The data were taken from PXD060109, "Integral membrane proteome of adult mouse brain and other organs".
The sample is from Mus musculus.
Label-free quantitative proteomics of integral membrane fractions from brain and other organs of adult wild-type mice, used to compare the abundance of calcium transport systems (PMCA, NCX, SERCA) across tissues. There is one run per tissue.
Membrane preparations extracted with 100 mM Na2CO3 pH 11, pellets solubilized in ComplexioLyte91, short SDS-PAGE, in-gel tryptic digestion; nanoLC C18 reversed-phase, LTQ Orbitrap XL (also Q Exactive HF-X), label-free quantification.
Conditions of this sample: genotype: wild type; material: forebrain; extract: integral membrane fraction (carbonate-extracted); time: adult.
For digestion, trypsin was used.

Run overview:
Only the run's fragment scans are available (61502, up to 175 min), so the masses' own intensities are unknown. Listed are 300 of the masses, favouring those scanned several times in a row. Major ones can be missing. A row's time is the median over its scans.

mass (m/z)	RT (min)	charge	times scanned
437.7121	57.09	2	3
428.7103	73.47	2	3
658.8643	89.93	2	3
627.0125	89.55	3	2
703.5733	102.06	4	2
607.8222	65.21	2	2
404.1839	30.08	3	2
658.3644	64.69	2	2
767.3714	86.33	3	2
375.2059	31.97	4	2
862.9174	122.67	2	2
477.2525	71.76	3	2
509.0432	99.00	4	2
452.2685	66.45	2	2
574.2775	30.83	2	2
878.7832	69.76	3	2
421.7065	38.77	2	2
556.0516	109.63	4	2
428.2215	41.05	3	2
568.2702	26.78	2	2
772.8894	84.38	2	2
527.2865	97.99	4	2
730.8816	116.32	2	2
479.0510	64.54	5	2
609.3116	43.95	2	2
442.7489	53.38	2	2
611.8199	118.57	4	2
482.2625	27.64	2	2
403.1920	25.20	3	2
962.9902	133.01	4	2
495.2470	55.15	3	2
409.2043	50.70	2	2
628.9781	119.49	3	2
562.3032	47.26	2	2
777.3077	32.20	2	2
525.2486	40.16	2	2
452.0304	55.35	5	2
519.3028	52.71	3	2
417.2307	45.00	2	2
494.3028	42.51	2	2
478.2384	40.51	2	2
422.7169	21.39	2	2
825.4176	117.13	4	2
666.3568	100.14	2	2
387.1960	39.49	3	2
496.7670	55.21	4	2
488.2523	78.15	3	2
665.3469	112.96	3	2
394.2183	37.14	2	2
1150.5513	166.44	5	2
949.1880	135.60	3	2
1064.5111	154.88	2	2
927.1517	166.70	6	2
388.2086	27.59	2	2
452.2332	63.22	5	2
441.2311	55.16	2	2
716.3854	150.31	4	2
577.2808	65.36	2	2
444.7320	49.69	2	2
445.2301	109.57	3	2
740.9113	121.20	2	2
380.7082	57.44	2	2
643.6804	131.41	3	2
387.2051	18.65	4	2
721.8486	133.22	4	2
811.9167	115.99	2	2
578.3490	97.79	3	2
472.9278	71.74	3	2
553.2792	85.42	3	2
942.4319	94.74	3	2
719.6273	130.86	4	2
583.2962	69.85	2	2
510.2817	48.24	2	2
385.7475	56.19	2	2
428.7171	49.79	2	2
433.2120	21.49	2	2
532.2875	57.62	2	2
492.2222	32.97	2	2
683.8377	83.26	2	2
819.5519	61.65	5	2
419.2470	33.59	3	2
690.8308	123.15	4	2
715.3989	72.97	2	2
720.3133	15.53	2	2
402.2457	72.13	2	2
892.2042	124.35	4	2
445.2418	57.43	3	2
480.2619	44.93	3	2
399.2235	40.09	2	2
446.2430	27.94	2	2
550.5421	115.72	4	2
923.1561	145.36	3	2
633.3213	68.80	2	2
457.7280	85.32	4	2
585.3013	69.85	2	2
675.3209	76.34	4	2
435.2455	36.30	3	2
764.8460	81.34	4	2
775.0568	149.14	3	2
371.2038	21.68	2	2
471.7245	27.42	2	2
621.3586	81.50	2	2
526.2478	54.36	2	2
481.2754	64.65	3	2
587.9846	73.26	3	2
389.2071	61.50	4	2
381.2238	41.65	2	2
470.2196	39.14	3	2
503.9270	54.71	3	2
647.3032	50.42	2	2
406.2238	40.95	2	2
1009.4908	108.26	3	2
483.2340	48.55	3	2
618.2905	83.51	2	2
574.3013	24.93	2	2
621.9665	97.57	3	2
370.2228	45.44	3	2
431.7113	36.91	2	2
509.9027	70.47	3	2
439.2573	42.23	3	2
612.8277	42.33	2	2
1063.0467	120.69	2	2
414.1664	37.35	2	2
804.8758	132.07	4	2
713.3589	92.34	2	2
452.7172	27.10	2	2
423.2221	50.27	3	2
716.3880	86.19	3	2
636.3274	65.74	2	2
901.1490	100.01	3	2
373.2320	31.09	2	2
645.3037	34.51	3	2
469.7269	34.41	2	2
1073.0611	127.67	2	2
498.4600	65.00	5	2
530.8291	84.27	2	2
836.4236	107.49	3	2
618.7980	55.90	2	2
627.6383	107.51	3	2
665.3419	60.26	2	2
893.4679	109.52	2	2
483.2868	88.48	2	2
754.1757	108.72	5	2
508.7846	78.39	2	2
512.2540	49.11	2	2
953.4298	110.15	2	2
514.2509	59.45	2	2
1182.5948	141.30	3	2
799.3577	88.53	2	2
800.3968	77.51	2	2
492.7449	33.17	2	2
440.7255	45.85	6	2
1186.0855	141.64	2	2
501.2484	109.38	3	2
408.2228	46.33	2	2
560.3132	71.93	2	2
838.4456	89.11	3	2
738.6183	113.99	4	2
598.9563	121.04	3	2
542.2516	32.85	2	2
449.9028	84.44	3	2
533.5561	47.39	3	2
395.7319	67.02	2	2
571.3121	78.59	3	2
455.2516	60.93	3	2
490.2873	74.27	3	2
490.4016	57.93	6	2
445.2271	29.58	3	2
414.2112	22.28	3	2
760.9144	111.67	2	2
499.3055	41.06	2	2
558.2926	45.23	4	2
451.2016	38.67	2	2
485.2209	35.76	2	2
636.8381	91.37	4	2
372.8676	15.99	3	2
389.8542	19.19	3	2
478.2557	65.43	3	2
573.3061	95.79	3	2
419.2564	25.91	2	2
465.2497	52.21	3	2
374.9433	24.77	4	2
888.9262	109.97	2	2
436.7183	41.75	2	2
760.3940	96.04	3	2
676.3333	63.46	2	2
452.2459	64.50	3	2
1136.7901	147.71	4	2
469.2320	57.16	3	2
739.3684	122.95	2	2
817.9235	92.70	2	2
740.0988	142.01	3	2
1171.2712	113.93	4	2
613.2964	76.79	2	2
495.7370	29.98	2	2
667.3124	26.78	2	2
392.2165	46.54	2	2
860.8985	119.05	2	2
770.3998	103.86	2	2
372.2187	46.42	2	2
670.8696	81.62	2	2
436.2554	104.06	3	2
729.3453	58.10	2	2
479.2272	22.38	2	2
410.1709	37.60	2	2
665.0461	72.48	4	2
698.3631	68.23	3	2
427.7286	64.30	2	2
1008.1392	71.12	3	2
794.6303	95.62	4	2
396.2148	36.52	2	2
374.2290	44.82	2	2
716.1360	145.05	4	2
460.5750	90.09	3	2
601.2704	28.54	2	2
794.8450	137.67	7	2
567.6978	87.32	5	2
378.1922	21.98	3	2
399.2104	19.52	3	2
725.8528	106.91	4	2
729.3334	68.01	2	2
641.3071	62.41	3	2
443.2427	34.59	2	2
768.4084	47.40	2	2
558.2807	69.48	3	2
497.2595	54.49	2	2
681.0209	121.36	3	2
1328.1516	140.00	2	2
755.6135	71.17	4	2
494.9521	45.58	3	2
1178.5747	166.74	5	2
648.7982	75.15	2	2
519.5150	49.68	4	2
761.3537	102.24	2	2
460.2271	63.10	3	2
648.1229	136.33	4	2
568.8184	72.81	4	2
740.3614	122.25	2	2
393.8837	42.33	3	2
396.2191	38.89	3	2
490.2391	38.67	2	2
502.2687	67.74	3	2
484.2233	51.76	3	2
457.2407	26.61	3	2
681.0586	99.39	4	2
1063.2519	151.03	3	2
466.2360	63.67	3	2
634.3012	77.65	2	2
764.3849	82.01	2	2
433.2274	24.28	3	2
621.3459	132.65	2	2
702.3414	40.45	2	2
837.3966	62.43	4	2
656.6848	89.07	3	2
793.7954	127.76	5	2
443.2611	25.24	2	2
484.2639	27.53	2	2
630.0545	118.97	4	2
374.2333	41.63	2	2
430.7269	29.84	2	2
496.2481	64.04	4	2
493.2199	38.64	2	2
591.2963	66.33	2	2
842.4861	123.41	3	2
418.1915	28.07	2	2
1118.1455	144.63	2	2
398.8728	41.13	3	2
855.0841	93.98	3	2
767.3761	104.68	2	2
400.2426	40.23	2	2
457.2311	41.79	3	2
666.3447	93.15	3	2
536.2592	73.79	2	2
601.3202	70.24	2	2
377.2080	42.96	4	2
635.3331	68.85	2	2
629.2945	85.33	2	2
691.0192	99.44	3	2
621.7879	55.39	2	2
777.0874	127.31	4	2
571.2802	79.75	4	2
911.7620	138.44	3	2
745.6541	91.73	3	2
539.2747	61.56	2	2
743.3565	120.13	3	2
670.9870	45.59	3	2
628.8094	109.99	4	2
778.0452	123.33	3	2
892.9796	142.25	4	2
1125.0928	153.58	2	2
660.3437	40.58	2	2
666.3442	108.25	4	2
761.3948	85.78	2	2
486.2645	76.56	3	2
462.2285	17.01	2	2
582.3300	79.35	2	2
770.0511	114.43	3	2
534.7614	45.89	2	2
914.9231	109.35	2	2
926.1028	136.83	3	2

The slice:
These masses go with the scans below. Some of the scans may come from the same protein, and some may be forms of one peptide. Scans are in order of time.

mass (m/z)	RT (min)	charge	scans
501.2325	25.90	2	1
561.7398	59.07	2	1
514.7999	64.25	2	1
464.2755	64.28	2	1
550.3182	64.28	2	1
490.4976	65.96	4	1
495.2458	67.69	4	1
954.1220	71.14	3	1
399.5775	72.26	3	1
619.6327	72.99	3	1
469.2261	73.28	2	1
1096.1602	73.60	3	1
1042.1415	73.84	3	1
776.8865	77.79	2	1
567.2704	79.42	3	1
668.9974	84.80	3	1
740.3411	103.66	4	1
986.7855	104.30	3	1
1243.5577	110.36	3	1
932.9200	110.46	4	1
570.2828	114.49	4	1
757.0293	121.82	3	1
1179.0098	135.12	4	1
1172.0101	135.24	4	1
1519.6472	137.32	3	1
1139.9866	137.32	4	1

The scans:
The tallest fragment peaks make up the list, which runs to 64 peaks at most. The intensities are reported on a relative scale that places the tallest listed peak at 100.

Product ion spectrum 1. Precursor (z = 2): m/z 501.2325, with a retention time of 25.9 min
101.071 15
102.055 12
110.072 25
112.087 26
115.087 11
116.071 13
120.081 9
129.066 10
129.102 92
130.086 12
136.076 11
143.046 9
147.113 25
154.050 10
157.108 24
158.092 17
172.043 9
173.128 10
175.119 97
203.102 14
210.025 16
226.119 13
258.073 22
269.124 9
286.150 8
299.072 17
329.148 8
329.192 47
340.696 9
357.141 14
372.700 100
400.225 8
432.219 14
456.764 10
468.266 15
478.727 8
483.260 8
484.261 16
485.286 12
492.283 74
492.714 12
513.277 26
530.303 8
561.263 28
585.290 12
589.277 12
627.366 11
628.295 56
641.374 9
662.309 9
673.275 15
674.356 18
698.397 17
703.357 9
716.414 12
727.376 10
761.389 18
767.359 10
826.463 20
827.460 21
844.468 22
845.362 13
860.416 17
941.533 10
Assignments:
- y1 +R, 175.119
- y3 +PG, 329.192
- y4 +R, 485.286
- y6++ +VC(cam), 372.700
- b1 +(fo)-N, 143.046
- b2 +D, 258.073
- b3 +V, 357.141
- b5 +C(cam)R, 673.275
- y1-H2O, 157.108
- y1-NH3, 158.092
- y4-NH3, 468.266
- y5-NH3, 628.295
- y6-NH3, 727.376
- a3, 329.148
- parent-NH3++, 492.714
- immonium R-NH3, 112.087
Proposed sequence: (fo)-NDVC(cam)RPGR - 85% or something else - 15%
Source protein: Sodium/potassium-transporting ATPase subunit beta-2 (Atp1b2, P14231)

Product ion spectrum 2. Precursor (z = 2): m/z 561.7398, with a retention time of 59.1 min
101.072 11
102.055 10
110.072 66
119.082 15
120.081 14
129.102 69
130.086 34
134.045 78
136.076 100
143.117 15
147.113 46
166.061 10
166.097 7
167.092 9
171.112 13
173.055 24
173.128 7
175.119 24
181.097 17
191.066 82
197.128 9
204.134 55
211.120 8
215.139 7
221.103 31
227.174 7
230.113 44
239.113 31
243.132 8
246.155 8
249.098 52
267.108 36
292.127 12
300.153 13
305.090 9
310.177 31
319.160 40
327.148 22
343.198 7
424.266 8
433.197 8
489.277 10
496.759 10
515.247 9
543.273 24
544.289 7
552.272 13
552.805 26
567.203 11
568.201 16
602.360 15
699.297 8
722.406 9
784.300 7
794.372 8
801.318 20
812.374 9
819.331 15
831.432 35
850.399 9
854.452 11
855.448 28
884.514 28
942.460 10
Assignments:
- y1 +D, 134.045
- y2 +G, 191.066
- b2 +TQ, 230.113
- b3 +L, 343.198
- b5 +GD, 515.247
- b8 +C(cam)SG, 819.331
- y2-H2O, 173.055
- b8-H2O, 801.318
- immonium Q, 101.072
Proposed sequence: TQLGDC(cam)SGIGD - 99%
Source protein: Sodium/potassium-transporting ATPase subunit beta-2 (Atp1b2, P14231)

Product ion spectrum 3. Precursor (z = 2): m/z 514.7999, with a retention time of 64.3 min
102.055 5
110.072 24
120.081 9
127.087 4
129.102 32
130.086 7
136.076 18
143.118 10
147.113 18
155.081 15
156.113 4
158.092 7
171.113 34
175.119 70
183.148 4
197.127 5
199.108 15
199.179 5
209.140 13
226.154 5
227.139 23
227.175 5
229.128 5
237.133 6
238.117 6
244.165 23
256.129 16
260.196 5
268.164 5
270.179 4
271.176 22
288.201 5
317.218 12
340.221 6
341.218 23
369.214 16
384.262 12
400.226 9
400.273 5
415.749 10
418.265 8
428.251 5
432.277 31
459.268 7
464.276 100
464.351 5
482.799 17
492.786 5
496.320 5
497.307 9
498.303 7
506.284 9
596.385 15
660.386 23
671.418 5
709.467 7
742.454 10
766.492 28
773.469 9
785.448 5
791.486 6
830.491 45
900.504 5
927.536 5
Assignments:
- y1 +K, 147.113
- y2 +P, 244.165
- y5 +M(ox)IR, 660.386
- y6 +L, 773.469
- y7 +G, 830.491
- y7++, 415.749
- y8 +P, 927.536
- y8++, 464.276
- b2 +TP, 199.108
- b3 +G, 256.129
- b4 +L, 369.214
- y1-H2O, 129.102
- y1-NH3, 130.086
- y2-H2O, 226.154
- y2-NH3, 227.139
- y4-NH3, 496.320
- y5-CH4SO, 596.385
- y6-CH4SO, 709.467
- y7-CH4SO, 766.492
- y8-CH4SO++, 432.277
- b3-H2O, 238.117
- a2, 171.113
- a4, 341.218
- parent-CH4SO++, 482.799
- parent-NH3++, 506.284
- internal-PG-CO, 127.087
- internal-PG, 155.081
- internal-PGL, 268.164
Proposed sequence: TPGLM(ox)IRPK - 99%
Source protein: Sodium/potassium-transporting ATPase subunit beta-2 (Atp1b2, P14231)

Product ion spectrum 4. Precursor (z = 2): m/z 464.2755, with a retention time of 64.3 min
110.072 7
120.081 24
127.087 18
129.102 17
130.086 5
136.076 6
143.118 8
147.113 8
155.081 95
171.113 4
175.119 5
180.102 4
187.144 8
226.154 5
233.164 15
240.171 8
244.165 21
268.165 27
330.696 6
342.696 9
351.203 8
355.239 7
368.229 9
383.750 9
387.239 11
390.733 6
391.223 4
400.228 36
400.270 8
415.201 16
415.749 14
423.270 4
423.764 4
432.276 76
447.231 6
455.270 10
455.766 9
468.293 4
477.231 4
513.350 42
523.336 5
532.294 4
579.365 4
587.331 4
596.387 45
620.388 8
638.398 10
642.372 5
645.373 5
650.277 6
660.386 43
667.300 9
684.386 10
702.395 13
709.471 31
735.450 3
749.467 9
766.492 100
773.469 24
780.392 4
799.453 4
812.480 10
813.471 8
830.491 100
Against scan 3, the neutral mass is about 101.05 Da lighter. The peaks in common include that scan's y1, y2, y5, y6, y7 and y7++. Moved by the same mass: that scan's b3 to 155.081 (b2 here), b4 to 268.165 (b3 here).
Assignments:
- y1 +K, 147.113
- y2 +P, 244.165
- y3 +R, 400.270
- y4 +I, 513.350
- y5 +M(ox), 660.386
- y5++, 330.696
- y6 +L, 773.469
- y6++, 387.239
- y7 +G, 830.491
- y7++, 415.749
- b2 +PG, 155.081
- b3 +L, 268.165
- b4 +M(ox), 415.201
- b6 +IR, 684.386
- b6++, 342.696
- b7++ +P, 391.223
- y1-H2O, 129.102
- y1-NH3, 130.086
- y2-H2O, 226.154
- y5-CH4SO, 596.387
- y6-CH4SO, 709.471
- y6-CH4SO++, 355.239
- y7-CH4SO, 766.492
- y7-NH3, 813.471
- y7-CH4SO++, 383.750
- b4-CH4SO, 351.203
- b6-CH4SO, 620.388
- a2, 127.087
- a3, 240.171
- parent-CH4SO++, 432.276
- parent-H2O++, 455.270
- parent-NH3++, 455.766
- internal-GL-CO, 143.118
- internal-GL, 171.113
Proposed sequence: PGLM(ox)IRPK - 99%
Source protein: Sodium/potassium-transporting ATPase subunit beta-2 (Atp1b2, P14231)

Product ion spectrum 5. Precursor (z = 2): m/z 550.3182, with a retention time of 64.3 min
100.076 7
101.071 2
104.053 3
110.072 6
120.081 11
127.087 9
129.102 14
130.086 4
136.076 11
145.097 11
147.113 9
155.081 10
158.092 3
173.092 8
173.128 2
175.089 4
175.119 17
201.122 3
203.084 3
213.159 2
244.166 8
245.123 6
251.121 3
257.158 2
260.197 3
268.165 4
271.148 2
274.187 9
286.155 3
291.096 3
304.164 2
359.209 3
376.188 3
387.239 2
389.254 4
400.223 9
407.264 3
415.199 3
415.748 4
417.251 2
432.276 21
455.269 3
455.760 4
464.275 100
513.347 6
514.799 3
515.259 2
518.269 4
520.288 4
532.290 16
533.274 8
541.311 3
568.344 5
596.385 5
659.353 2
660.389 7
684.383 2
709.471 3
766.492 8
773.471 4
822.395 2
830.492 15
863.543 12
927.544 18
Against scan 3, this peptide measures about 71.04 Da heavier. Shared peaks include that scan's y1, y2, y5, y6, y7, y7++, y8 and y8++.
Assignments:
- y1 +K, 147.113
- y2 +P, 244.166
- y4 +IR, 513.347
- y5 +M(ox), 660.389
- y6 +L, 773.471
- y6++, 387.239
- y7 +G, 830.492
- y7++, 415.748
- y8 +P, 927.544
- y8++, 464.275
- y9++ +T, 514.799
- b2 +AT, 173.092
- y1-H2O, 129.102
- y1-NH3, 130.086
- y5-CH4SO, 596.385
- y6-CH4SO, 709.471
- y7-CH4SO, 766.492
- y8-CH4SO, 863.543
- y8-CH4SO++, 432.276
- y8-NH3++, 455.760
- b2-H2O, 155.081
- a2, 145.097
- parent-H2O++, 541.311
- internal-PGL, 268.165
- internal-PGLM(ox), 415.199
- internal-PGLM(ox)IR, 684.383
- immonium M, 104.053
Proposed sequence: ATPGLM(ox)IRPK - 99%
Source protein: Sodium/potassium-transporting ATPase subunit beta-2 (Atp1b2, P14231)

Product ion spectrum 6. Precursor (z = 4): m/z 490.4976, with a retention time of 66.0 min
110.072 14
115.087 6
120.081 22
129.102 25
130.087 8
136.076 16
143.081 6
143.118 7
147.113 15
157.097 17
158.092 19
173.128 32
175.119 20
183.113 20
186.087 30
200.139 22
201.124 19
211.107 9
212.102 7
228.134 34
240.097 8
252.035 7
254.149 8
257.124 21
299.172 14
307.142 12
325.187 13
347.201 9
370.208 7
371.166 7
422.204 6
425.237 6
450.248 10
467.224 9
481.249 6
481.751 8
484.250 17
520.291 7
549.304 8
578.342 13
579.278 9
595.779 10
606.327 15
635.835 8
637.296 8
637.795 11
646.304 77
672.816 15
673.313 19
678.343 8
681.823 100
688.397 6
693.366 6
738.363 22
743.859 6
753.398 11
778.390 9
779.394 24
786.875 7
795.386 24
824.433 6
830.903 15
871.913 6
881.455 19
Assignments:
- y1 +R, 175.119
- y4 +FAG, 450.248
- y5 +K, 578.342
- y6 +D, 693.366
- y7++ +R, 425.237
- y10++ +D(-h2o)DE, 595.779
- y11++ +T, 646.304
- y12++ +A, 681.823
- y13++ +I, 738.363
- y14++ +N, 795.386
- y15++ +A, 830.903
- b2 +IN, 228.134
- b3 +A, 299.172
- b4 +A, 370.208
- b5 +N, 484.250
- y1-NH3, 158.092
- y8-NH3++, 481.249
- y11-H2O++, 637.296
- y11-NH3++, 637.795
- y12-H2O++, 672.816
- y12-NH3++, 673.313
- y14-NH3++, 786.875
- b2-NH3, 211.107
- b5-NH3, 467.224
- a2, 200.139
- internal-AA-CO, 115.087
- internal-AA, 143.081
- internal-NA, 186.087
- internal-NAA, 257.124
- internal-NAAN, 371.166
- immonium F, 120.081
- y8-NH3++ isotope, 481.751
Proposed sequence: INAANIATD(-h2o)DERDKFAGR - 35% or INAANIATDD(-h2o)ERDKFAGR - 35% or INAANIATDDE(-h2o)RDKFAGR - 15% or something else - 15%
These differ only in where the modification sits.
Source protein: Sodium/potassium-transporting ATPase subunit beta-2 (Atp1b2, P14231)

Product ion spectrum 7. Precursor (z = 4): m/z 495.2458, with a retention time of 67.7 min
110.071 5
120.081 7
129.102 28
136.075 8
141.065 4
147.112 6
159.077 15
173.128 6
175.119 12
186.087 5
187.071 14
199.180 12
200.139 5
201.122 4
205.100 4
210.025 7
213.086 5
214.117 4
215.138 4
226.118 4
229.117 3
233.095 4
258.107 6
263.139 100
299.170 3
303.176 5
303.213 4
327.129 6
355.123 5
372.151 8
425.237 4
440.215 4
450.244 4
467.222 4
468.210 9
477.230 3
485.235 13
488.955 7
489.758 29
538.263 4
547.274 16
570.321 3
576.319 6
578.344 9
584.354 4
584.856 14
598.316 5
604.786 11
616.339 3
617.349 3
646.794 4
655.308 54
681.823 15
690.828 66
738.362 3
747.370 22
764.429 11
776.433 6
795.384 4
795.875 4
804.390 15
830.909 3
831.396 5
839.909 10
Assignments:
- y1 +R, 175.119
- y3 +AG, 303.176
- y4 +F, 450.244
- y5 +K, 578.344
- y7++ +RD, 425.237
- y8++ +E, 489.758
- y9++ +D, 547.274
- y10++ +D, 604.786
- y11++ +T, 655.308
- y12++ +A, 690.828
- y13++ +I, 747.370
- y14++ +N, 804.390
- y15++ +A, 839.909
- b2 +IN(deam), 229.117
- b5 +AAN, 485.235
- b6 +I, 598.316
- y9-H2O++, 538.263
- y11-NH3++, 646.794
- y12-H2O++, 681.823
- y13-H2O++, 738.362
- y14-H2O++, 795.384
- y14-NH3++, 795.875
- y15-H2O++, 830.909
- y15-NH3++, 831.396
- b5-H2O, 467.222
- b5-NH3, 468.210
- a2, 201.122
- a6, 570.321
- internal-N(deam)A-CO, 159.077
- internal-AN, 186.087
- internal-N(deam)A, 187.071
- internal-N(deam)AA, 258.107
- internal-ANI, 299.170
- internal-N(deam)AAN, 372.151
- immonium F, 120.081
Proposed sequence: IN(deam)AANIATDDERDKFAGR - 98%
Source protein: Sodium/potassium-transporting ATPase subunit beta-2 (Atp1b2, P14231)

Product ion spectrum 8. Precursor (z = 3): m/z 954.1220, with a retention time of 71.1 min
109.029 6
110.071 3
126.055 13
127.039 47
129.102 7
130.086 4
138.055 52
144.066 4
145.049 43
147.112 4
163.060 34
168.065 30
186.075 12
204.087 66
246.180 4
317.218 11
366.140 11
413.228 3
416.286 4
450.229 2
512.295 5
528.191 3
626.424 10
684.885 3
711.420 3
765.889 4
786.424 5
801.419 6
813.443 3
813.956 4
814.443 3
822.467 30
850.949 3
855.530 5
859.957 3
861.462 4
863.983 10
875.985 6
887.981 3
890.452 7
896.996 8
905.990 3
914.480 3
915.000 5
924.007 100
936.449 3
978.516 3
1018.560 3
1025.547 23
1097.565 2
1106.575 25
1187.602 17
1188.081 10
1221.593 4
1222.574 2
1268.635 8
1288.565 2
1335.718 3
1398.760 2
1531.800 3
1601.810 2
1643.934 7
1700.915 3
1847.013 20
Assignments:
- y1 +K, 147.112
- y2 +V, 246.180
- y3 +A, 317.218
- y4 +V, 416.286
- y6 +PL, 626.424
- y8 +TQ, 855.530
- y12++, 684.885
- b3 +KFH, 413.228
- b4 +V, 512.295
- b7 +NYT, 890.452
- b12, 1398.760
- y1-H2O, 129.102
- y1-NH3, 130.086
- HexNAc fragment, 138.055
- HexNAc fragment, 144.066
- HexNAc-2H2O, 168.065
- HexNAc-H2O, 186.075
- HexNAc, 204.087
- HexHexNAc, 366.140
- Hex2HexNAc, 528.191
- Y0++, 822.467
- Y1++, 924.007
- Y2++, 1025.547
- Y3++, 1106.575
- Y4++, 1187.602
- Y5++, 1268.635
- Y0, 1643.934
- Y1, 1847.013
- immonium H, 110.071
Proposed sequence: KFHVN(HexNAc2Hex5)YTQPLVAVK - 90%
Source protein: Sodium/potassium-transporting ATPase subunit beta-2 (Atp1b2, P14231)

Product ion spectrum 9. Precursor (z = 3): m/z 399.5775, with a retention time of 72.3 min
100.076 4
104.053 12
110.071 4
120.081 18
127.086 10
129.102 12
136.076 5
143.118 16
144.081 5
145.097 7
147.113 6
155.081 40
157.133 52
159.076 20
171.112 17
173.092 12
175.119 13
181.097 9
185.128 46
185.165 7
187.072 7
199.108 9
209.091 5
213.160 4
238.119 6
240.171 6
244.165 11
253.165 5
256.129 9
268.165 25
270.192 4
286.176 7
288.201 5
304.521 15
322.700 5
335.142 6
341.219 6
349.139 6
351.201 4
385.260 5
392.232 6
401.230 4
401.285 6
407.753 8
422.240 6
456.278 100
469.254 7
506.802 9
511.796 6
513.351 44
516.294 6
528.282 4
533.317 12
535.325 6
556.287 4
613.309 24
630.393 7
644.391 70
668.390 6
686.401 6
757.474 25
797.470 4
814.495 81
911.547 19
Relative to scan 5, the neutral mass is about 97.09 Da heavier. Shared peaks include that scan's y1, y2 and y4. Shifted by that mass: scan 5's y5 to 757.474 (y6 here).
Assignments:
- y1 +K, 147.113
- y2 +P, 244.165
- y4 +IR, 513.351
- y5 +M, 644.391
- y5++, 322.700
- y6 +L, 757.474
- y7 +G, 814.495
- y7++, 407.753
- y8 +P, 911.547
- y8++, 456.278
- y8+++, 304.521
- y9++ +T, 506.802
- b2 +LA, 185.128
- b3 +T, 286.176
- y1-H2O, 129.102
- y10-H2O++, 533.317
- b3-H2O, 268.165
- b5-H2O, 422.240
- b6-H2O, 535.325
- a2, 157.133
- internal-PG-CO, 127.086
- internal-GL-CO, 143.118
- internal-AT-CO, 145.097
- internal-PG, 155.081
- internal-GL, 171.112
- internal-AT, 173.092
- internal-TP-H2O, 181.097
- internal-TP, 199.108
- internal-TPG-H2O, 238.119
- internal-TPG, 256.129
- internal-IR, 270.192
- internal-MIR, 401.230
- internal-PGLMIR, 668.390
- immonium M, 104.053
Proposed sequence: LATPGLMIRPK - 99%
Source protein: Sodium/potassium-transporting ATPase subunit beta-2 (Atp1b2, P14231)

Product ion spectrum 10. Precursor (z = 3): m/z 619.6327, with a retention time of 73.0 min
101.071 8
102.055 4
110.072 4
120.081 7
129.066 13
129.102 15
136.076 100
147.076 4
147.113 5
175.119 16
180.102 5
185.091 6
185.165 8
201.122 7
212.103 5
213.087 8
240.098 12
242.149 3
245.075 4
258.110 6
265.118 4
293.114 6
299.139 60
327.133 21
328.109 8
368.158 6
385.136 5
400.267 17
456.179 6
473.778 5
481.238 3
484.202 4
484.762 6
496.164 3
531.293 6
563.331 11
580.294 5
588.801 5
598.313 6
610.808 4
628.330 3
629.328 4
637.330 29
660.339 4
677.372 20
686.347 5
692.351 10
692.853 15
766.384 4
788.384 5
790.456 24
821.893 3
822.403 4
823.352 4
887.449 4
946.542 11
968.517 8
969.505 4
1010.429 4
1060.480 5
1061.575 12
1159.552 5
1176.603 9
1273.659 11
Assignments:
- y1 +R, 175.119
- y3 +PK, 400.267
- y4 +Y, 563.331
- y5 +N, 677.372
- y6 +L, 790.456
- y8 +GV, 946.542
- y8++, 473.778
- y9 +N(deam), 1061.575
- y9++, 531.293
- y10 +D, 1176.603
- y10++, 588.801
- y11 +P, 1273.659
- y11++, 637.330
- b2 +YY, 327.133
- b3 +E, 456.179
- y5-NH3, 660.339
- y10-NH3++, 580.294
- y11-H2O++, 628.330
- y12-H2O++, 692.351
- y12-NH3++, 692.853
- a2, 299.139
- internal-PD-CO, 185.091
- internal-PD, 213.087
- internal-EQ-H2O, 240.098
- internal-EQ, 258.110
- internal-YE-CO, 265.118
- internal-YE, 293.114
- internal-PDN(deam)G, 385.136
- internal-PDN(deam)GV, 484.202
- immonium Q, 101.071
- immonium E, 102.055
- immonium Y, 136.076
Proposed sequence: YYEQPDN(deam)GVLNYPKR - 99%
Source protein: Sodium/potassium-transporting ATPase subunit beta-2 (Atp1b2, P14231)

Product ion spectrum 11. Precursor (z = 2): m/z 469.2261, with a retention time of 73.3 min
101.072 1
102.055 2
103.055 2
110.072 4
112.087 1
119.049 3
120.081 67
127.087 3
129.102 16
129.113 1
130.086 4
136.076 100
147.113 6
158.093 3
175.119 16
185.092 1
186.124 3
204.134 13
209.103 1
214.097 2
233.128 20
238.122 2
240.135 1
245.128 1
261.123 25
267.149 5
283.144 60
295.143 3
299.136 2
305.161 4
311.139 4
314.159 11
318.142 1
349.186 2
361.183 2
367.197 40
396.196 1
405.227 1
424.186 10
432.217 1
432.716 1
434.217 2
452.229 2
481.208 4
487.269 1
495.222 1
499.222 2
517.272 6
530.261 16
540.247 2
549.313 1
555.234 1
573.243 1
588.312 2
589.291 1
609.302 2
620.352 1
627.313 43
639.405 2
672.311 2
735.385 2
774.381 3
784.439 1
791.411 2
Assignments:
- y1 +K, 147.113
- y2 +G, 204.134
- y3 +Y, 367.197
- y4 +Y, 530.261
- y5 +P, 627.313
- y5++, 314.159
- y6 +F, 774.381
- b2 +YF, 311.139
- y1-H2O, 129.102
- y1-NH3, 130.086
- y2-H2O, 186.124
- y3-H2O, 349.186
- a2, 283.144
- internal-PY-CO, 233.128
- internal-FP, 245.128
- internal-PY, 261.123
- internal-PYY, 424.186
- internal-PYYG, 481.208
- immonium F, 120.081
- immonium Y, 136.076
Proposed sequence: YFPYYGK - 99%
Source protein: Sodium/potassium-transporting ATPase subunit beta-2 (Atp1b2, P14231) (or a close relative)

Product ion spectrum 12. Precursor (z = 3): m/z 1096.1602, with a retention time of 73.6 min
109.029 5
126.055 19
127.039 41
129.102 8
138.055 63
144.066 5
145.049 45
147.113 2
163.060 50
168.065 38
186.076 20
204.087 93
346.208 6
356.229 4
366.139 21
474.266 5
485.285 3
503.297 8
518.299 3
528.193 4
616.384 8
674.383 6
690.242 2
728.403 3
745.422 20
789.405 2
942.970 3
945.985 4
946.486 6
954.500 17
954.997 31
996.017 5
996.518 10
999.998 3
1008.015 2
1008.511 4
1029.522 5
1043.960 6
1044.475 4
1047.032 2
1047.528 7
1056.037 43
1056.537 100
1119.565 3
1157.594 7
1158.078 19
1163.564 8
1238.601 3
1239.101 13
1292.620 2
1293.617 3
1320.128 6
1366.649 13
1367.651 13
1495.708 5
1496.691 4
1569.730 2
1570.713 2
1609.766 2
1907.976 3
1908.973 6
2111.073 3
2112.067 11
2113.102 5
Assignments:
- y1 +K, 147.113
- y3 +AQ, 346.208
- y4 +Q, 474.266
- y6 +SI, 674.383
- y7 +D, 789.405
- y10 +PYN, 1163.564
- y11 +E, 1292.620
- b3 +LNK, 356.229
- b4 +F, 503.297
- b5 +L, 616.384
- b6 +E, 745.422
- y1-H2O, 129.102
- b4-H2O, 485.285
- b6-NH3, 728.403
- HexNAc fragment, 138.055
- HexNAc fragment, 144.066
- HexNAc-2H2O, 168.065
- HexNAc-H2O, 186.076
- HexNAc, 204.087
- HexHexNAc, 366.139
- Hex2HexNAc, 528.193
- Y0++, 954.500
- Y1++, 1056.037
- Y3++, 1238.601
- Y0, 1907.976
- Y1, 2111.073
- internal-KFLE, 518.299
- Y0++ isotope, 954.997
- Y1++ isotope, 1056.537
- y11 isotope, 1293.617
- Y0 isotope, 1908.973
Proposed sequence: LNKFLEPYN(HexNAc2Hex6)DSIQAQK - 90%
Source protein: Sodium/potassium-transporting ATPase subunit beta-2 (Atp1b2, P14231)

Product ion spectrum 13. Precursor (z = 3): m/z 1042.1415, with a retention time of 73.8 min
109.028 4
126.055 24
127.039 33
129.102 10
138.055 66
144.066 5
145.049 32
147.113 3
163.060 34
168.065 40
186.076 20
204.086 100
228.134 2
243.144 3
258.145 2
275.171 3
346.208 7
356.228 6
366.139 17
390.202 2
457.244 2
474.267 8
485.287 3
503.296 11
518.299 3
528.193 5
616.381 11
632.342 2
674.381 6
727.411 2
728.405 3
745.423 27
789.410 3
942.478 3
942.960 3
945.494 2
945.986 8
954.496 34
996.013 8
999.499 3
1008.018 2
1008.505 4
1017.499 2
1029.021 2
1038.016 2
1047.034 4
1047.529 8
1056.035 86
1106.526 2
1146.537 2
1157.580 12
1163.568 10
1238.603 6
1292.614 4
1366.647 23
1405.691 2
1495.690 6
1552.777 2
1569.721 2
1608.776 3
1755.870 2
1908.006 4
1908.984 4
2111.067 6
Assignments:
- y1 +K, 147.113
- y2 +Q, 275.171
- y3 +A, 346.208
- y4 +Q, 474.267
- y6 +SI, 674.381
- y7 +D, 789.410
- y10 +PYN, 1163.568
- y11 +E, 1292.614
- y12 +L, 1405.691
- b2 +LN, 228.134
- b3 +K, 356.228
- b4 +F, 503.296
- b5 +L, 616.381
- b6 +E, 745.423
- y1-H2O, 129.102
- y2-NH3, 258.145
- y4-NH3, 457.244
- y10-NH3, 1146.537
- b4-H2O, 485.287
- b4-H2O++, 243.144
- b6-H2O, 727.411
- HexNAc fragment, 138.055
- HexNAc fragment, 144.066
- HexNAc-2H2O, 168.065
- HexNAc-H2O, 186.076
- HexNAc, 204.086
- HexHexNAc, 366.139
- Hex2HexNAc, 528.193
- Y0++, 954.496
- Y1++, 1056.035
- Y2++, 1157.580
- Y3++, 1238.603
- Y1, 2111.067
- internal-FLE, 390.202
- internal-KFLE, 518.299
Proposed sequence: LNKFLEPYN(HexNAc2Hex5)DSIQAQK - 90%
Source protein: Sodium/potassium-transporting ATPase subunit beta-2 (Atp1b2, P14231)

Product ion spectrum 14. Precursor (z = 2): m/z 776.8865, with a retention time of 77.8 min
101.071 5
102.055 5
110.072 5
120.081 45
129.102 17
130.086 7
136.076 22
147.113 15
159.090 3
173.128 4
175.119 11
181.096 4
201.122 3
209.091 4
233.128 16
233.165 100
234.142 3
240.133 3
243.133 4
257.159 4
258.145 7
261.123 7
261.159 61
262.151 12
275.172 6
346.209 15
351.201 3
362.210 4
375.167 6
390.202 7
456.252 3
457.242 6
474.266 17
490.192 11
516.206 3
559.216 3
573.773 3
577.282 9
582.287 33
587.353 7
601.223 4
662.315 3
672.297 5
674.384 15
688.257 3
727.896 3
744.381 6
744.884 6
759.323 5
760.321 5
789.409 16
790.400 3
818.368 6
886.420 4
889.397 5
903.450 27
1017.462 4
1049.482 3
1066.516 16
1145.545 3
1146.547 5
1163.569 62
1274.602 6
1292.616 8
Assignments:
- y1 +K, 147.113
- y2 +Q, 275.172
- y3 +A, 346.209
- y4 +Q, 474.266
- y5 +I, 587.353
- y6 +S, 674.384
- y7 +D, 789.409
- y8 +N, 903.450
- y9 +Y, 1066.516
- y10 +P, 1163.569
- y10++, 582.287
- y11 +E, 1292.616
- b2 +FL, 261.159
- b3 +E, 390.202
- y1-H2O, 129.102
- y1-NH3, 130.086
- y2-H2O, 257.159
- y2-NH3, 258.145
- y4-NH3, 457.242
- y8-NH3, 886.420
- y9-NH3, 1049.482
- y10-NH3, 1146.547
- y10-NH3++, 573.773
- y11-H2O, 1274.602
- a2, 233.165
- a3, 362.210
- internal-SI-CO, 173.128
- internal-SI, 201.122
- internal-PY-CO, 233.128
- internal-LE, 243.133
- internal-PY, 261.123
- internal-PYN, 375.167
- internal-PYND, 490.192
- immonium Q, 101.071
- immonium E, 102.055
- immonium F, 120.081
- immonium Y, 136.076
Proposed sequence: FLEPYNDSIQAQK - 99%
Source protein: Sodium/potassium-transporting ATPase subunit beta-2 (Atp1b2, P14231)

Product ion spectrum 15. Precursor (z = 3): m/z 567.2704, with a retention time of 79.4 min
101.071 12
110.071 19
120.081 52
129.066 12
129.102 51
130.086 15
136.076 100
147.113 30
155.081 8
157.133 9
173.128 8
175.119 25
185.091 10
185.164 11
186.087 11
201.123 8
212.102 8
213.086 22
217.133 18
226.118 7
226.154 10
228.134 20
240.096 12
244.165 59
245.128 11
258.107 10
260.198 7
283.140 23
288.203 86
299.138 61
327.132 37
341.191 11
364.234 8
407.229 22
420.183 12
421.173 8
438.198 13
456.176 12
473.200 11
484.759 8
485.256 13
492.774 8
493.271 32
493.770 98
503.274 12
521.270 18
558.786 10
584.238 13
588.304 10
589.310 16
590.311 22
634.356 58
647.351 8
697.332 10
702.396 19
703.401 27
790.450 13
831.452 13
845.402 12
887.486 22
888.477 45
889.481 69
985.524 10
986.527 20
Against scan 10, the neutral mass is about 157.09 Da lighter. Shared peaks include scan 10's b2 and b3. Shifted by that mass, divided by the ion's charge: that scan's y11++ to 558.786 (y10++ here).
Assignments:
- y1 +K, 147.113
- y2 +P, 244.165
- y3 +Y, 407.229
- y4 +N, 521.270
- y5 +L, 634.356
- y7 +GV, 790.450
- y10++ +PDN, 558.786
- b2 +YY, 327.132
- b3 +E, 456.176
- b4 +Q, 584.238
- y1-H2O, 129.102
- y1-NH3, 130.086
- y2-H2O, 226.154
- a2, 299.138
- internal-YEQ, 421.173
- immonium Q, 101.071
- immonium Y, 136.076
Proposed sequence: YYEQPDNGVLNYPK - 99%
Source protein: Sodium/potassium-transporting ATPase subunit beta-2 (Atp1b2, P14231)

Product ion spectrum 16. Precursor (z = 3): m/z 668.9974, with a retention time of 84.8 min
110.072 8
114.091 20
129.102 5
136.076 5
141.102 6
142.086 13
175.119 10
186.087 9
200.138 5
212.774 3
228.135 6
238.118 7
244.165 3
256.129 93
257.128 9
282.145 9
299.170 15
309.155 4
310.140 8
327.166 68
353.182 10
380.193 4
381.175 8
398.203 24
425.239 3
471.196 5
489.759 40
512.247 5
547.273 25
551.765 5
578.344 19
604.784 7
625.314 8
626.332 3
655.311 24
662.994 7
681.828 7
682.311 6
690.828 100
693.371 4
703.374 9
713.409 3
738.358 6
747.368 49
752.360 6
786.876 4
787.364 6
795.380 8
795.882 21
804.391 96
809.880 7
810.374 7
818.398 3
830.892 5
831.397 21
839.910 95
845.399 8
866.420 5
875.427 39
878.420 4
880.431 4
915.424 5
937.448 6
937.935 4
Against scan 7, this peptide measures about 27.02 Da heavier. Recurring here: that scan's y8++, y9++, y10++, y11++, y12++, y13++, y14++ and y15++. Moved by the same mass: scan 7's b2 to 256.129, b5 to 512.247.
Assignments:
- y1 +R, 175.119
- y5, 578.344
- y6 +D, 693.371
- y7++ +R, 425.239
- y8++ +E, 489.759
- y9++ +D, 547.273
- y10++ +D, 604.784
- y11++ +T, 655.311
- y12++ +A, 690.828
- y13++ +I, 747.368
- y14++ +N, 804.391
- y15++ +A, 839.910
- y16++ +A, 875.427
- b1 +(fo)-I, 142.086
- b2 +N, 256.129
- b3 +A, 327.166
- b4 +A, 398.203
- b5 +N, 512.247
- y12-H2O++, 681.828
- y12-NH3++, 682.311
- y13-H2O++, 738.358
- y14-H2O++, 795.380
- y14-NH3++, 795.882
- y15-NH3++, 831.397
- y16-H2O++, 866.420
- b2-H2O, 238.118
- b3-H2O, 309.155
- b3-NH3, 310.140
- b4-H2O, 380.193
- b4-NH3, 381.175
- b16-H2O++, 878.420
- a1, 114.091
- a2, 228.135
- a3, 299.170
- parent-H2O+++, 662.994
- internal-NA, 186.087
Proposed sequence: (fo)-INAANIATDDERDKFAGR - 85% or something else - 15%
Source protein: Sodium/potassium-transporting ATPase subunit beta-2 (Atp1b2, P14231)

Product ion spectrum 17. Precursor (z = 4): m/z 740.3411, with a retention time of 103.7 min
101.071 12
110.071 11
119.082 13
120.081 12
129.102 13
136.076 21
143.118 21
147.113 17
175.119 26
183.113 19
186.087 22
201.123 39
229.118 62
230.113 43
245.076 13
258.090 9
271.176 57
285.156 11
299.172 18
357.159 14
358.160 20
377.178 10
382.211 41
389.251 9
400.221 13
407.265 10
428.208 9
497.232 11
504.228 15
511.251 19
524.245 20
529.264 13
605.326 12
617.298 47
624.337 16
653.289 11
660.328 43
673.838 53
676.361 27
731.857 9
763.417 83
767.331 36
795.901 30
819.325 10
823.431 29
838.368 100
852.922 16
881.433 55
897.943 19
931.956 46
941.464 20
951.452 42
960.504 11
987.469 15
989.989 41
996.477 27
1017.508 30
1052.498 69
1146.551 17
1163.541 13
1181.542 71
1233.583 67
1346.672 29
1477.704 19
Assignments:
- y1 +K, 147.113
- y3 +FI, 407.265
- y6 +PC(cam)V, 763.417
- y6++, 382.211
- b2 +TQ, 230.113
- b4 +LG, 400.221
- b8, 819.325
- y1-H2O, 129.102
- b5-H2O, 497.232
- immonium Q, 101.071
- immonium H, 110.071
- immonium F, 120.081
- immonium Y, 136.076
Proposed sequence: TQLGDC(cam)SGIGDPTHYGYSTGQPC(cam)VFIK - 60% or something else - 40%
Source protein: Sodium/potassium-transporting ATPase subunit beta-2 (Atp1b2, P14231), if the peptide is right
Another precursor seems to contribute: LDETGNLMISEGHFASETIR [z=3] - y1 175.119, b2 229.118, b3 358.160, y3 389.251, y5 605.326, y6 676.361, y7 823.431, y9 1017.508, y10 1146.551, y11 1233.583, y12 1346.672, y13 1477.704

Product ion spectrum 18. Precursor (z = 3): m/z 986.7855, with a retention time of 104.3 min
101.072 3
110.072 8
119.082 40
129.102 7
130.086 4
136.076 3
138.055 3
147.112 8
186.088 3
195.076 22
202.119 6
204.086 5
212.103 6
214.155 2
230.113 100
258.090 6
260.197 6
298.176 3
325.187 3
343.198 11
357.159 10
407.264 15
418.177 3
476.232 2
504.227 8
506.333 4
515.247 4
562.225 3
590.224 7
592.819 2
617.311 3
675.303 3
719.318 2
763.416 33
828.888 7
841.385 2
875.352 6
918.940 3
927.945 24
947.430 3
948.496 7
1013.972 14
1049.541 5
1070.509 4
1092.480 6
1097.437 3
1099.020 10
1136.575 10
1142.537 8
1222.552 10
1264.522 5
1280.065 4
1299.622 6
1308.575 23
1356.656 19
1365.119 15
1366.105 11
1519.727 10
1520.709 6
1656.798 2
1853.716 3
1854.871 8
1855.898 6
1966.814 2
Against scan 2, this peptide measures about 1835.87 Da heavier. Recurring here: that scan's b2, b3 and b5.
Assignments:
- y1 +K, 147.112
- y2 +I, 260.197
- y3 +F, 407.264
- y4 +V, 506.333
- y6 +PC(cam), 763.416
- y8 +GQ, 948.496
- y9 +T, 1049.541
- y10 +S, 1136.575
- y12 +GY, 1356.656
- y13 +Y, 1519.727
- y14++ +H, 828.888
- y16 +PT, 1854.871
- y16++, 927.945
- y18++ +GD, 1013.972
- y19++ +I, 1070.509
- y20++ +G, 1099.020
- y21++ +S, 1142.537
- y22++ +C(cam), 1222.552
- y23++ +D, 1280.065
- y24++ +G, 1308.575
- y25++ +L, 1365.119
- b2 +TQ, 230.113
- b3 +L, 343.198
- b5 +GD, 515.247
- y1-H2O, 129.102
- y1-NH3, 130.086
- y16-H2O++, 918.940
- b2-H2O, 212.103
- b3-H2O, 325.187
- a2, 202.119
- internal-GQ, 186.088
- internal-PC(cam), 258.090
- internal-PC(cam)V, 357.159
- internal-C(cam)SGI, 418.177
- internal-PC(cam)VF, 504.227
- internal-PC(cam)VFI, 617.311
- internal-PTHYGY, 719.318
- immonium Q, 101.072
- immonium H, 110.072
- immonium Y, 136.076
Proposed sequence: TQLGDC(cam)SGIGDPTHYGYSTGQPC(cam)VFIK - 99%
Source protein: Sodium/potassium-transporting ATPase subunit beta-2 (Atp1b2, P14231)

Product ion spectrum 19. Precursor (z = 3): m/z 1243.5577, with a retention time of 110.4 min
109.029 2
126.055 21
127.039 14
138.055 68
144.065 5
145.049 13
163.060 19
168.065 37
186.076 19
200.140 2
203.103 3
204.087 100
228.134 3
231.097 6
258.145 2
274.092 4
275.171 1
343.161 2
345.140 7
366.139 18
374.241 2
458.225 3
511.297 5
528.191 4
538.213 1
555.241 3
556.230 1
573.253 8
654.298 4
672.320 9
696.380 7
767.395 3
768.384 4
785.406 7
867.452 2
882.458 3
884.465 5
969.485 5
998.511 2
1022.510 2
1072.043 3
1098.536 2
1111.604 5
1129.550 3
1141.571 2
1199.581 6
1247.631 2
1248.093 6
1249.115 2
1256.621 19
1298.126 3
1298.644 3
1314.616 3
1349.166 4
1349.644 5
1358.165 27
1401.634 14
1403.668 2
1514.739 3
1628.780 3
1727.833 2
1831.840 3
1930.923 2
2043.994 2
Assignments:
- y2 +QK, 275.171
- y3 +V, 374.241
- y4 +H, 511.297
- y6 +GQ, 696.380
- y7 +W, 882.458
- y8 +S, 969.485
- y9 +E, 1098.536
- y10 +T, 1199.581
- y11 +D, 1314.616
- y12 +S, 1401.634
- y13 +I, 1514.739
- y14 +N, 1628.780
- y15 +V, 1727.833
- y20++, 1141.571
- b2 +TE, 231.097
- b3 +N, 345.140
- b4 +L, 458.225
- b5 +D, 573.253
- b6 +V, 672.320
- b7 +I, 785.406
- b8 +V, 884.465
- b9 +N, 998.511
- b10 +I, 1111.604
- y2-NH3, 258.145
- b5-H2O, 555.241
- b5-NH3, 556.230
- b7-H2O, 767.395
- b7-NH3, 768.384
- b8-NH3, 867.452
- a2, 203.103
- HexNAc fragment, 138.055
- HexNAc fragment, 144.065
- HexNAc-2H2O, 168.065
- HexNAc-H2O, 186.076
- HexNAc, 204.087
- HexHexNAc, 366.139
- Hex2HexNAc, 528.191
- Y0++, 1256.621
- Y1++, 1358.165
- internal-NL-CO, 200.140
- internal-NL, 228.134
- internal-NLD, 343.161
Proposed sequence: TENLDVIVN(HexNAc2Hex5)ISDTESWGQHVQK - 90%
Source protein: Sodium/potassium-transporting ATPase subunit beta-2 (Atp1b2, P14231)

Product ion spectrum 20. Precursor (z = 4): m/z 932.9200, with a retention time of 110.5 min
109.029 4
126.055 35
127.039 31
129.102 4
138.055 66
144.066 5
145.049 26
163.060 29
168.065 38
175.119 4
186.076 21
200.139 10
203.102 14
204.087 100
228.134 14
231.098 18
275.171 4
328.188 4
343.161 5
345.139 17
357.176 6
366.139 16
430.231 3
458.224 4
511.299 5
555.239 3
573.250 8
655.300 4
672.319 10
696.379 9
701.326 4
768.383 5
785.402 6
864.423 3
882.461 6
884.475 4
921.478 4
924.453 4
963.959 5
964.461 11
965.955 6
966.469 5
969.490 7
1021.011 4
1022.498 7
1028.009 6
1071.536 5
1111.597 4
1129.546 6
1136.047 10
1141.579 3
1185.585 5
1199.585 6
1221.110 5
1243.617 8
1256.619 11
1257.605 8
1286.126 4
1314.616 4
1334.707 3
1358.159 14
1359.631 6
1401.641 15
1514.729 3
Assignments:
- y2 +QK, 275.171
- y4 +HV, 511.299
- y6 +GQ, 696.379
- y7 +W, 882.461
- y8 +S, 969.490
- y10 +TE, 1199.585
- y11 +D, 1314.616
- y12 +S, 1401.641
- y12++, 701.326
- y13 +I, 1514.729
- y15++ +VN, 864.423
- y18++ +DVI, 1028.009
- y20++ +NL, 1141.579
- b2 +TE, 231.098
- b3 +N, 345.139
- b4 +L, 458.224
- b5 +D, 573.250
- b6 +V, 672.319
- b7 +I, 785.402
- b8 +V, 884.475
- b10 +NI, 1111.597
- y1-H2O, 129.102
- b5-H2O, 555.239
- b6-NH3, 655.300
- b7-NH3, 768.383
- a2, 203.102
- a4, 430.231
- HexNAc fragment, 138.055
- HexNAc fragment, 144.066
- HexNAc-2H2O, 168.065
- HexNAc-H2O, 186.076
- HexNAc, 204.087
- HexHexNAc, 366.139
- Y0++, 1256.619
- Y1++, 1358.159
- internal-NL-CO, 200.139
- internal-NL, 228.134
- internal-LDV, 328.188
- internal-NLD, 343.161
- internal-ENL, 357.176
Proposed sequence: TENLDVIVN(HexNAc2Hex5)ISDTESWGQHVQK - 90%
Source protein: Sodium/potassium-transporting ATPase subunit beta-2 (Atp1b2, P14231)

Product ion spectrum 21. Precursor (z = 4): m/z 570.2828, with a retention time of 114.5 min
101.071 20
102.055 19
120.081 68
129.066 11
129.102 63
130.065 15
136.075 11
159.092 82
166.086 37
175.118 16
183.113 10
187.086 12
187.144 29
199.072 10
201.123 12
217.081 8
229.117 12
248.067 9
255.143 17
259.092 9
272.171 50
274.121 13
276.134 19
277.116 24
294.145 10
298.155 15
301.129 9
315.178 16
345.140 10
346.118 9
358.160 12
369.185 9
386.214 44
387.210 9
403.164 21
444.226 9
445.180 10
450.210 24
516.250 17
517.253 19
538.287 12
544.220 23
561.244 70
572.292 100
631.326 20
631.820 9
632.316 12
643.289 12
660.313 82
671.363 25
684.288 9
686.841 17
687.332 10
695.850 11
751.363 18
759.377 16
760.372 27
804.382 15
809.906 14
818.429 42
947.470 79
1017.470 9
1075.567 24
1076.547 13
Assignments:
- y1 +R, 175.118
- y2 +P, 272.171
- y3 +N, 386.214
- y4 +W, 572.292
- y5 +V, 671.363
- y6 +F, 818.429
- y7 +E, 947.470
- y8 +K, 1075.567
- y8++, 538.287
- y9++ +W, 631.326
- y10++ +E, 695.850
- y11++ +E, 760.372
- y12++ +V, 809.906
- b5, 561.244
- b6 +V, 660.313
- b7 +V, 759.377
- b9 +EE, 1017.470
- b13++, 804.382
- y2-NH3, 255.143
- y3-NH3, 369.185
- y10-H2O++, 686.841
- y10-NH3++, 687.332
- y11-H2O++, 751.363
- b5-NH3, 544.220
- b6-NH3, 643.289
- a6, 632.316
- internal-VE-CO, 201.123
- internal-VE, 229.117
- internal-SC(cam), 248.067
- internal-EE, 259.092
- internal-EF, 277.116
- internal-WN, 301.129
- internal-WK, 315.178
- internal-C(cam)GQ, 346.118
- internal-VEE, 358.160
- internal-EWK, 444.226
- immonium Q, 101.071
- immonium E, 102.055
- immonium F, 120.081
- immonium W, 159.092
Proposed sequence: KSC(cam)GQVVEEWKEFVWNPR - 99%
Source protein: Sodium/potassium-transporting ATPase subunit beta-2 (Atp1b2, P14231)

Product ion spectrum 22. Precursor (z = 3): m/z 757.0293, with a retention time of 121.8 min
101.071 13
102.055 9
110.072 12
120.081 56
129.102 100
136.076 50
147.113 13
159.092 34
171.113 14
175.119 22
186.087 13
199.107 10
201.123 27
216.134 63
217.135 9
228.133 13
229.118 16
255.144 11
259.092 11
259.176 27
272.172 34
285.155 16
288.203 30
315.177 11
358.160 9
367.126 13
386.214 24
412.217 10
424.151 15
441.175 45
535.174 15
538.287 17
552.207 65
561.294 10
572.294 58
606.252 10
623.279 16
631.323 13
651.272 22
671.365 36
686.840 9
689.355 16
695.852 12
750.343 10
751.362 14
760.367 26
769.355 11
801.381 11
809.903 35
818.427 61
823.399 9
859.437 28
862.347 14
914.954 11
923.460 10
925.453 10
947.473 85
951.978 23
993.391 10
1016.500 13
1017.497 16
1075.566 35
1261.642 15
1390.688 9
Relative to scan 21, the neutral mass is about 9.04 Da lighter. Shared peaks include scan 21's y6, y7, y8, y8++, y9++, y10++, y11++ and y12++. Moved by the same mass: that scan's b5 to 552.207, b6 to 651.272, b7 to 750.343.
Assignments:
- y1 +R, 175.119
- y2 +P, 272.172
- y3 +N, 386.214
- y4 +W, 572.294
- y5 +V, 671.365
- y6 +F, 818.427
- y7 +E, 947.473
- y8 +K, 1075.566
- y8++, 538.287
- y9 +W, 1261.642
- y9++, 631.323
- y10 +E, 1390.688
- y10++, 695.852
- y11++ +E, 760.367
- y12++ +V, 809.903
- y13++ +V, 859.437
- y14++ +Q, 923.460
- y15++ +G, 951.978
- b2 +KS, 216.134
- b3 +C(triox), 367.126
- b4 +G, 424.151
- b5 +Q, 552.207
- b6 +V, 651.272
- b7 +V, 750.343
- y2-NH3, 255.144
- y10-H2O++, 686.840
- y12-NH3++, 801.381
- y14-NH3++, 914.954
- b2-NH3, 199.107
- a6, 623.279
- internal-GQ, 186.087
- internal-VE-CO, 201.123
- internal-QV, 228.133
- internal-VE, 229.118
- internal-EE, 259.092
- internal-GQV, 285.155
- internal-VEE, 358.160
- immonium Q, 101.071
- immonium E, 102.055
- immonium F, 120.081
- immonium W, 159.092
Proposed sequence: KSC(triox)GQVVEEWKEFVWNPR - 90%
Source protein: Sodium/potassium-transporting ATPase subunit beta-2 (Atp1b2, P14231)

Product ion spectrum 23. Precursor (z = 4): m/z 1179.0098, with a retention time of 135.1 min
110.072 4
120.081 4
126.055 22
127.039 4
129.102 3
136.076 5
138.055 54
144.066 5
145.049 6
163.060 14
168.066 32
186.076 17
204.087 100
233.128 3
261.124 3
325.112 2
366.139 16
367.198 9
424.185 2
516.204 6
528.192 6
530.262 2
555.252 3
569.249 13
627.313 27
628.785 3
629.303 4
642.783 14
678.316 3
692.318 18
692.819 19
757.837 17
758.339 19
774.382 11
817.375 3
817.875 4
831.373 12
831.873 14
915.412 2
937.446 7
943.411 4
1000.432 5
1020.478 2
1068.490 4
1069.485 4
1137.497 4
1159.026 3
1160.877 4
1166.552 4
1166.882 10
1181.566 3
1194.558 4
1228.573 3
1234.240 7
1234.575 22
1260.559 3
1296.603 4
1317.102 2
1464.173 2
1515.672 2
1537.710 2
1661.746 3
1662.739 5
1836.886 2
Assignments: no ion series assigned
Proposed sequence: unassigned

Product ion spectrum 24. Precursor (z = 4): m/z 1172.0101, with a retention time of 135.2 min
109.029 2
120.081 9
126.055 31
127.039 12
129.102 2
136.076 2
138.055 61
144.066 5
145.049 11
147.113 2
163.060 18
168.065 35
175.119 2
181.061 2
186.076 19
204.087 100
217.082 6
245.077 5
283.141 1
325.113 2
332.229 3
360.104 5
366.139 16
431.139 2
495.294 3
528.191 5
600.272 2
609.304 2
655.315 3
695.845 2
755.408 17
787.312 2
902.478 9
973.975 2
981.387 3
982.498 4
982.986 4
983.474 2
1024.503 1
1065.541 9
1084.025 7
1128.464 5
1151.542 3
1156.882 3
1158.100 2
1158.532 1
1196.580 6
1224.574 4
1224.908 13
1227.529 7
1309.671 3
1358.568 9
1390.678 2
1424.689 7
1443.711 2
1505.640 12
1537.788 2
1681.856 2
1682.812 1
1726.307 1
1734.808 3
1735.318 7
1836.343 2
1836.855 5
Assignments:
- y1 +K, 147.113
- y3 +GK, 332.229
- y4 +Y, 495.294
- y6 +PY, 755.408
- y7 +F, 902.478
- y8 +Y, 1065.541
- y9 +M, 1196.580
- y10 +L, 1309.671
- y11 +D, 1424.689
- y12 +I, 1537.788
- y14 +GS, 1681.856
- y17++ +PAN, 982.498
- b2 +DE, 245.077
- b3 +D, 360.104
- b4 +A, 431.139
- b7 +ENL, 787.312
- b9 +GH, 981.387
- b10 +F, 1128.464
- b11 +V, 1227.529
- b12 +M, 1358.568
- b13 +F, 1505.640
- y1-H2O, 129.102
- y17-NH3++, 973.975
- a2, 217.082
- HexNAc fragment, 138.055
- HexNAc fragment, 144.066
- HexNAc-2H2O, 168.065
- HexNAc-H2O, 186.076
- HexNAc, 204.087
- HexHexNAc, 366.139
- Hex2HexNAc, 528.191
- Y0+++, 1156.882
- Y1+++, 1224.574
- Y0++, 1734.808
- Y1++, 1836.343
- internal-PAN, 283.141
- internal-PYYGK, 609.304
- immonium F, 120.081
- immonium Y, 136.076
- Y1+++ isotope, 1224.908
- Y0++ isotope, 1735.318
- Y1++ isotope, 1836.855
Proposed sequence: DEDAENLGHFVMFPAN(HexNAc2Hex5)GSIDLMYFPYYGKK - 90%
Source protein: Sodium/potassium-transporting ATPase subunit beta-2 (Atp1b2, P14231)

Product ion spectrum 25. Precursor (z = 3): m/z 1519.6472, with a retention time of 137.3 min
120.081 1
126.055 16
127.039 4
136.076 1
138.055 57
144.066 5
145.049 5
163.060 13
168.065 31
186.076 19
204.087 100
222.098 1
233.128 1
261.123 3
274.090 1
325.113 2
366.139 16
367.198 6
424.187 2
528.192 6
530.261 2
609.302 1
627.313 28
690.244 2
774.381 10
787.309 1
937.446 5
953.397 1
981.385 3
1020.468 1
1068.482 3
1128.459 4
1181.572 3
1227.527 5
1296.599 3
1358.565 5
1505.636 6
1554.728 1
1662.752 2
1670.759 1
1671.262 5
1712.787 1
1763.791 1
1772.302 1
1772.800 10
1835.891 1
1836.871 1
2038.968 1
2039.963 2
Assignments:
- y3 +YGK, 367.198
- y4 +Y, 530.261
- y5 +P, 627.313
- y6 +F, 774.381
- y7 +Y, 937.446
- y8 +M, 1068.482
- y9 +L, 1181.572
- y10 +D, 1296.599
- b7, 787.309
- b9 +GH, 981.385
- b10 +F, 1128.459
- b11 +V, 1227.527
- b12 +M, 1358.565
- b13 +F, 1505.636
- a9, 953.397
- HexNAc fragment, 138.055
- HexNAc fragment, 144.066
- HexNAc-2H2O, 168.065
- HexNAc-H2O, 186.076
- HexNAc, 204.087
- HexHexNAc, 366.139
- Hex2HexNAc, 528.192
- Y0++, 1670.759
- Y1++, 1772.302
- internal-PY-CO, 233.128
- internal-PY, 261.123
- internal-PYY, 424.187
- immonium F, 120.081
- immonium Y, 136.076
Proposed sequence: DEDAENLGHFVMFPAN(HexNAc2Hex5)GSIDLMYFPYYGK - 90%
Source protein: Sodium/potassium-transporting ATPase subunit beta-2 (Atp1b2, P14231)

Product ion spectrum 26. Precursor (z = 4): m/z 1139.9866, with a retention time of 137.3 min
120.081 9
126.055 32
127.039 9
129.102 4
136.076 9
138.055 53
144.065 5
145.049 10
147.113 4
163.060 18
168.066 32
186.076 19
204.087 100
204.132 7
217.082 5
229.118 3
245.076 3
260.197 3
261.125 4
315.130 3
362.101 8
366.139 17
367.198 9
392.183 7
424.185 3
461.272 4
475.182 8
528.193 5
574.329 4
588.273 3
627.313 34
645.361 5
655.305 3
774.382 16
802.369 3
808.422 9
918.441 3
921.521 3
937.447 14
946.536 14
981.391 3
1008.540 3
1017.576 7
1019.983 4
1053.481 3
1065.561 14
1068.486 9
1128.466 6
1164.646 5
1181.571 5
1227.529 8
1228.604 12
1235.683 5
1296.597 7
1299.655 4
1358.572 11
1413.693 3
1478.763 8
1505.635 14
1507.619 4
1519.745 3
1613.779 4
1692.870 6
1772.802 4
Assignments: no ion series assigned
Proposed sequence: no reliable match

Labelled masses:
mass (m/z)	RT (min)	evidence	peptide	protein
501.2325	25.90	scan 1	(fo)-NDVC(cam)RPGR	Atp1b2
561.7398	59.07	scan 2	TQLGDC(cam)SGIGD	Atp1b2
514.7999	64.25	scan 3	TPGLM(ox)IRPK	Atp1b2
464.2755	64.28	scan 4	PGLM(ox)IRPK	Atp1b2
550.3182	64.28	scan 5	ATPGLM(ox)IRPK	Atp1b2
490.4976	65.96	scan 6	INAANIATD(-h2o)DERDKFAGR (site uncertain)	Atp1b2
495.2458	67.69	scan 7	IN(deam)AANIATDDERDKFAGR	Atp1b2
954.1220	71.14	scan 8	KFHVN(HexNAc2Hex5)YTQPLVAVK	Atp1b2
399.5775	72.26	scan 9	LATPGLMIRPK	Atp1b2
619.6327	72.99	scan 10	YYEQPDN(deam)GVLNYPKR	Atp1b2
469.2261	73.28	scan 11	YFPYYGK	Atp1b2 (or a close relative)
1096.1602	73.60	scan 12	LNKFLEPYN(HexNAc2Hex6)DSIQAQK	Atp1b2
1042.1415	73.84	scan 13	LNKFLEPYN(HexNAc2Hex5)DSIQAQK	Atp1b2
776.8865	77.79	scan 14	FLEPYNDSIQAQK	Atp1b2
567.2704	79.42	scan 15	YYEQPDNGVLNYPK	Atp1b2
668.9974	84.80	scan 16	(fo)-INAANIATDDERDKFAGR	Atp1b2
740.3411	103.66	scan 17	TQLGDC(cam)SGIGDPTHYGYSTGQPC(cam)VFIK (uncertain)	Atp1b2, if the peptide is right
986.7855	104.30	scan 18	TQLGDC(cam)SGIGDPTHYGYSTGQPC(cam)VFIK	Atp1b2
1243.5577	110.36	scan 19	TENLDVIVN(HexNAc2Hex5)ISDTESWGQHVQK	Atp1b2
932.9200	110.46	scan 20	TENLDVIVN(HexNAc2Hex5)ISDTESWGQHVQK	Atp1b2
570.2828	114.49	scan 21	KSC(cam)GQVVEEWKEFVWNPR	Atp1b2
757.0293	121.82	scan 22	KSC(triox)GQVVEEWKEFVWNPR	Atp1b2
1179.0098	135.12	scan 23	no label	-
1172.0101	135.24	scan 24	DEDAENLGHFVMFPAN(HexNAc2Hex5)GSIDLMYFPYYGKK	Atp1b2
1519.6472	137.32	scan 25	DEDAENLGHFVMFPAN(HexNAc2Hex5)GSIDLMYFPYYGK	Atp1b2
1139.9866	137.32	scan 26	no label	-

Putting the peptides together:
- Scans 1, 2, 3, 4, 5, 6, 7, 8, 9, 10, 11, 12, 13, 14, 15, 16, 18, 19, 20, 21, 22, 24 and 25: 18 peptides of Sodium/potassium-transporting ATPase subunit beta-2 (Atp1b2, P14231). These scans cover residues 8-25, 77-148, 155-181, 205-247 and 263-280 of its 290 residues. 1 of the peptides could also come from a close relative. Scan 17 may belong here too.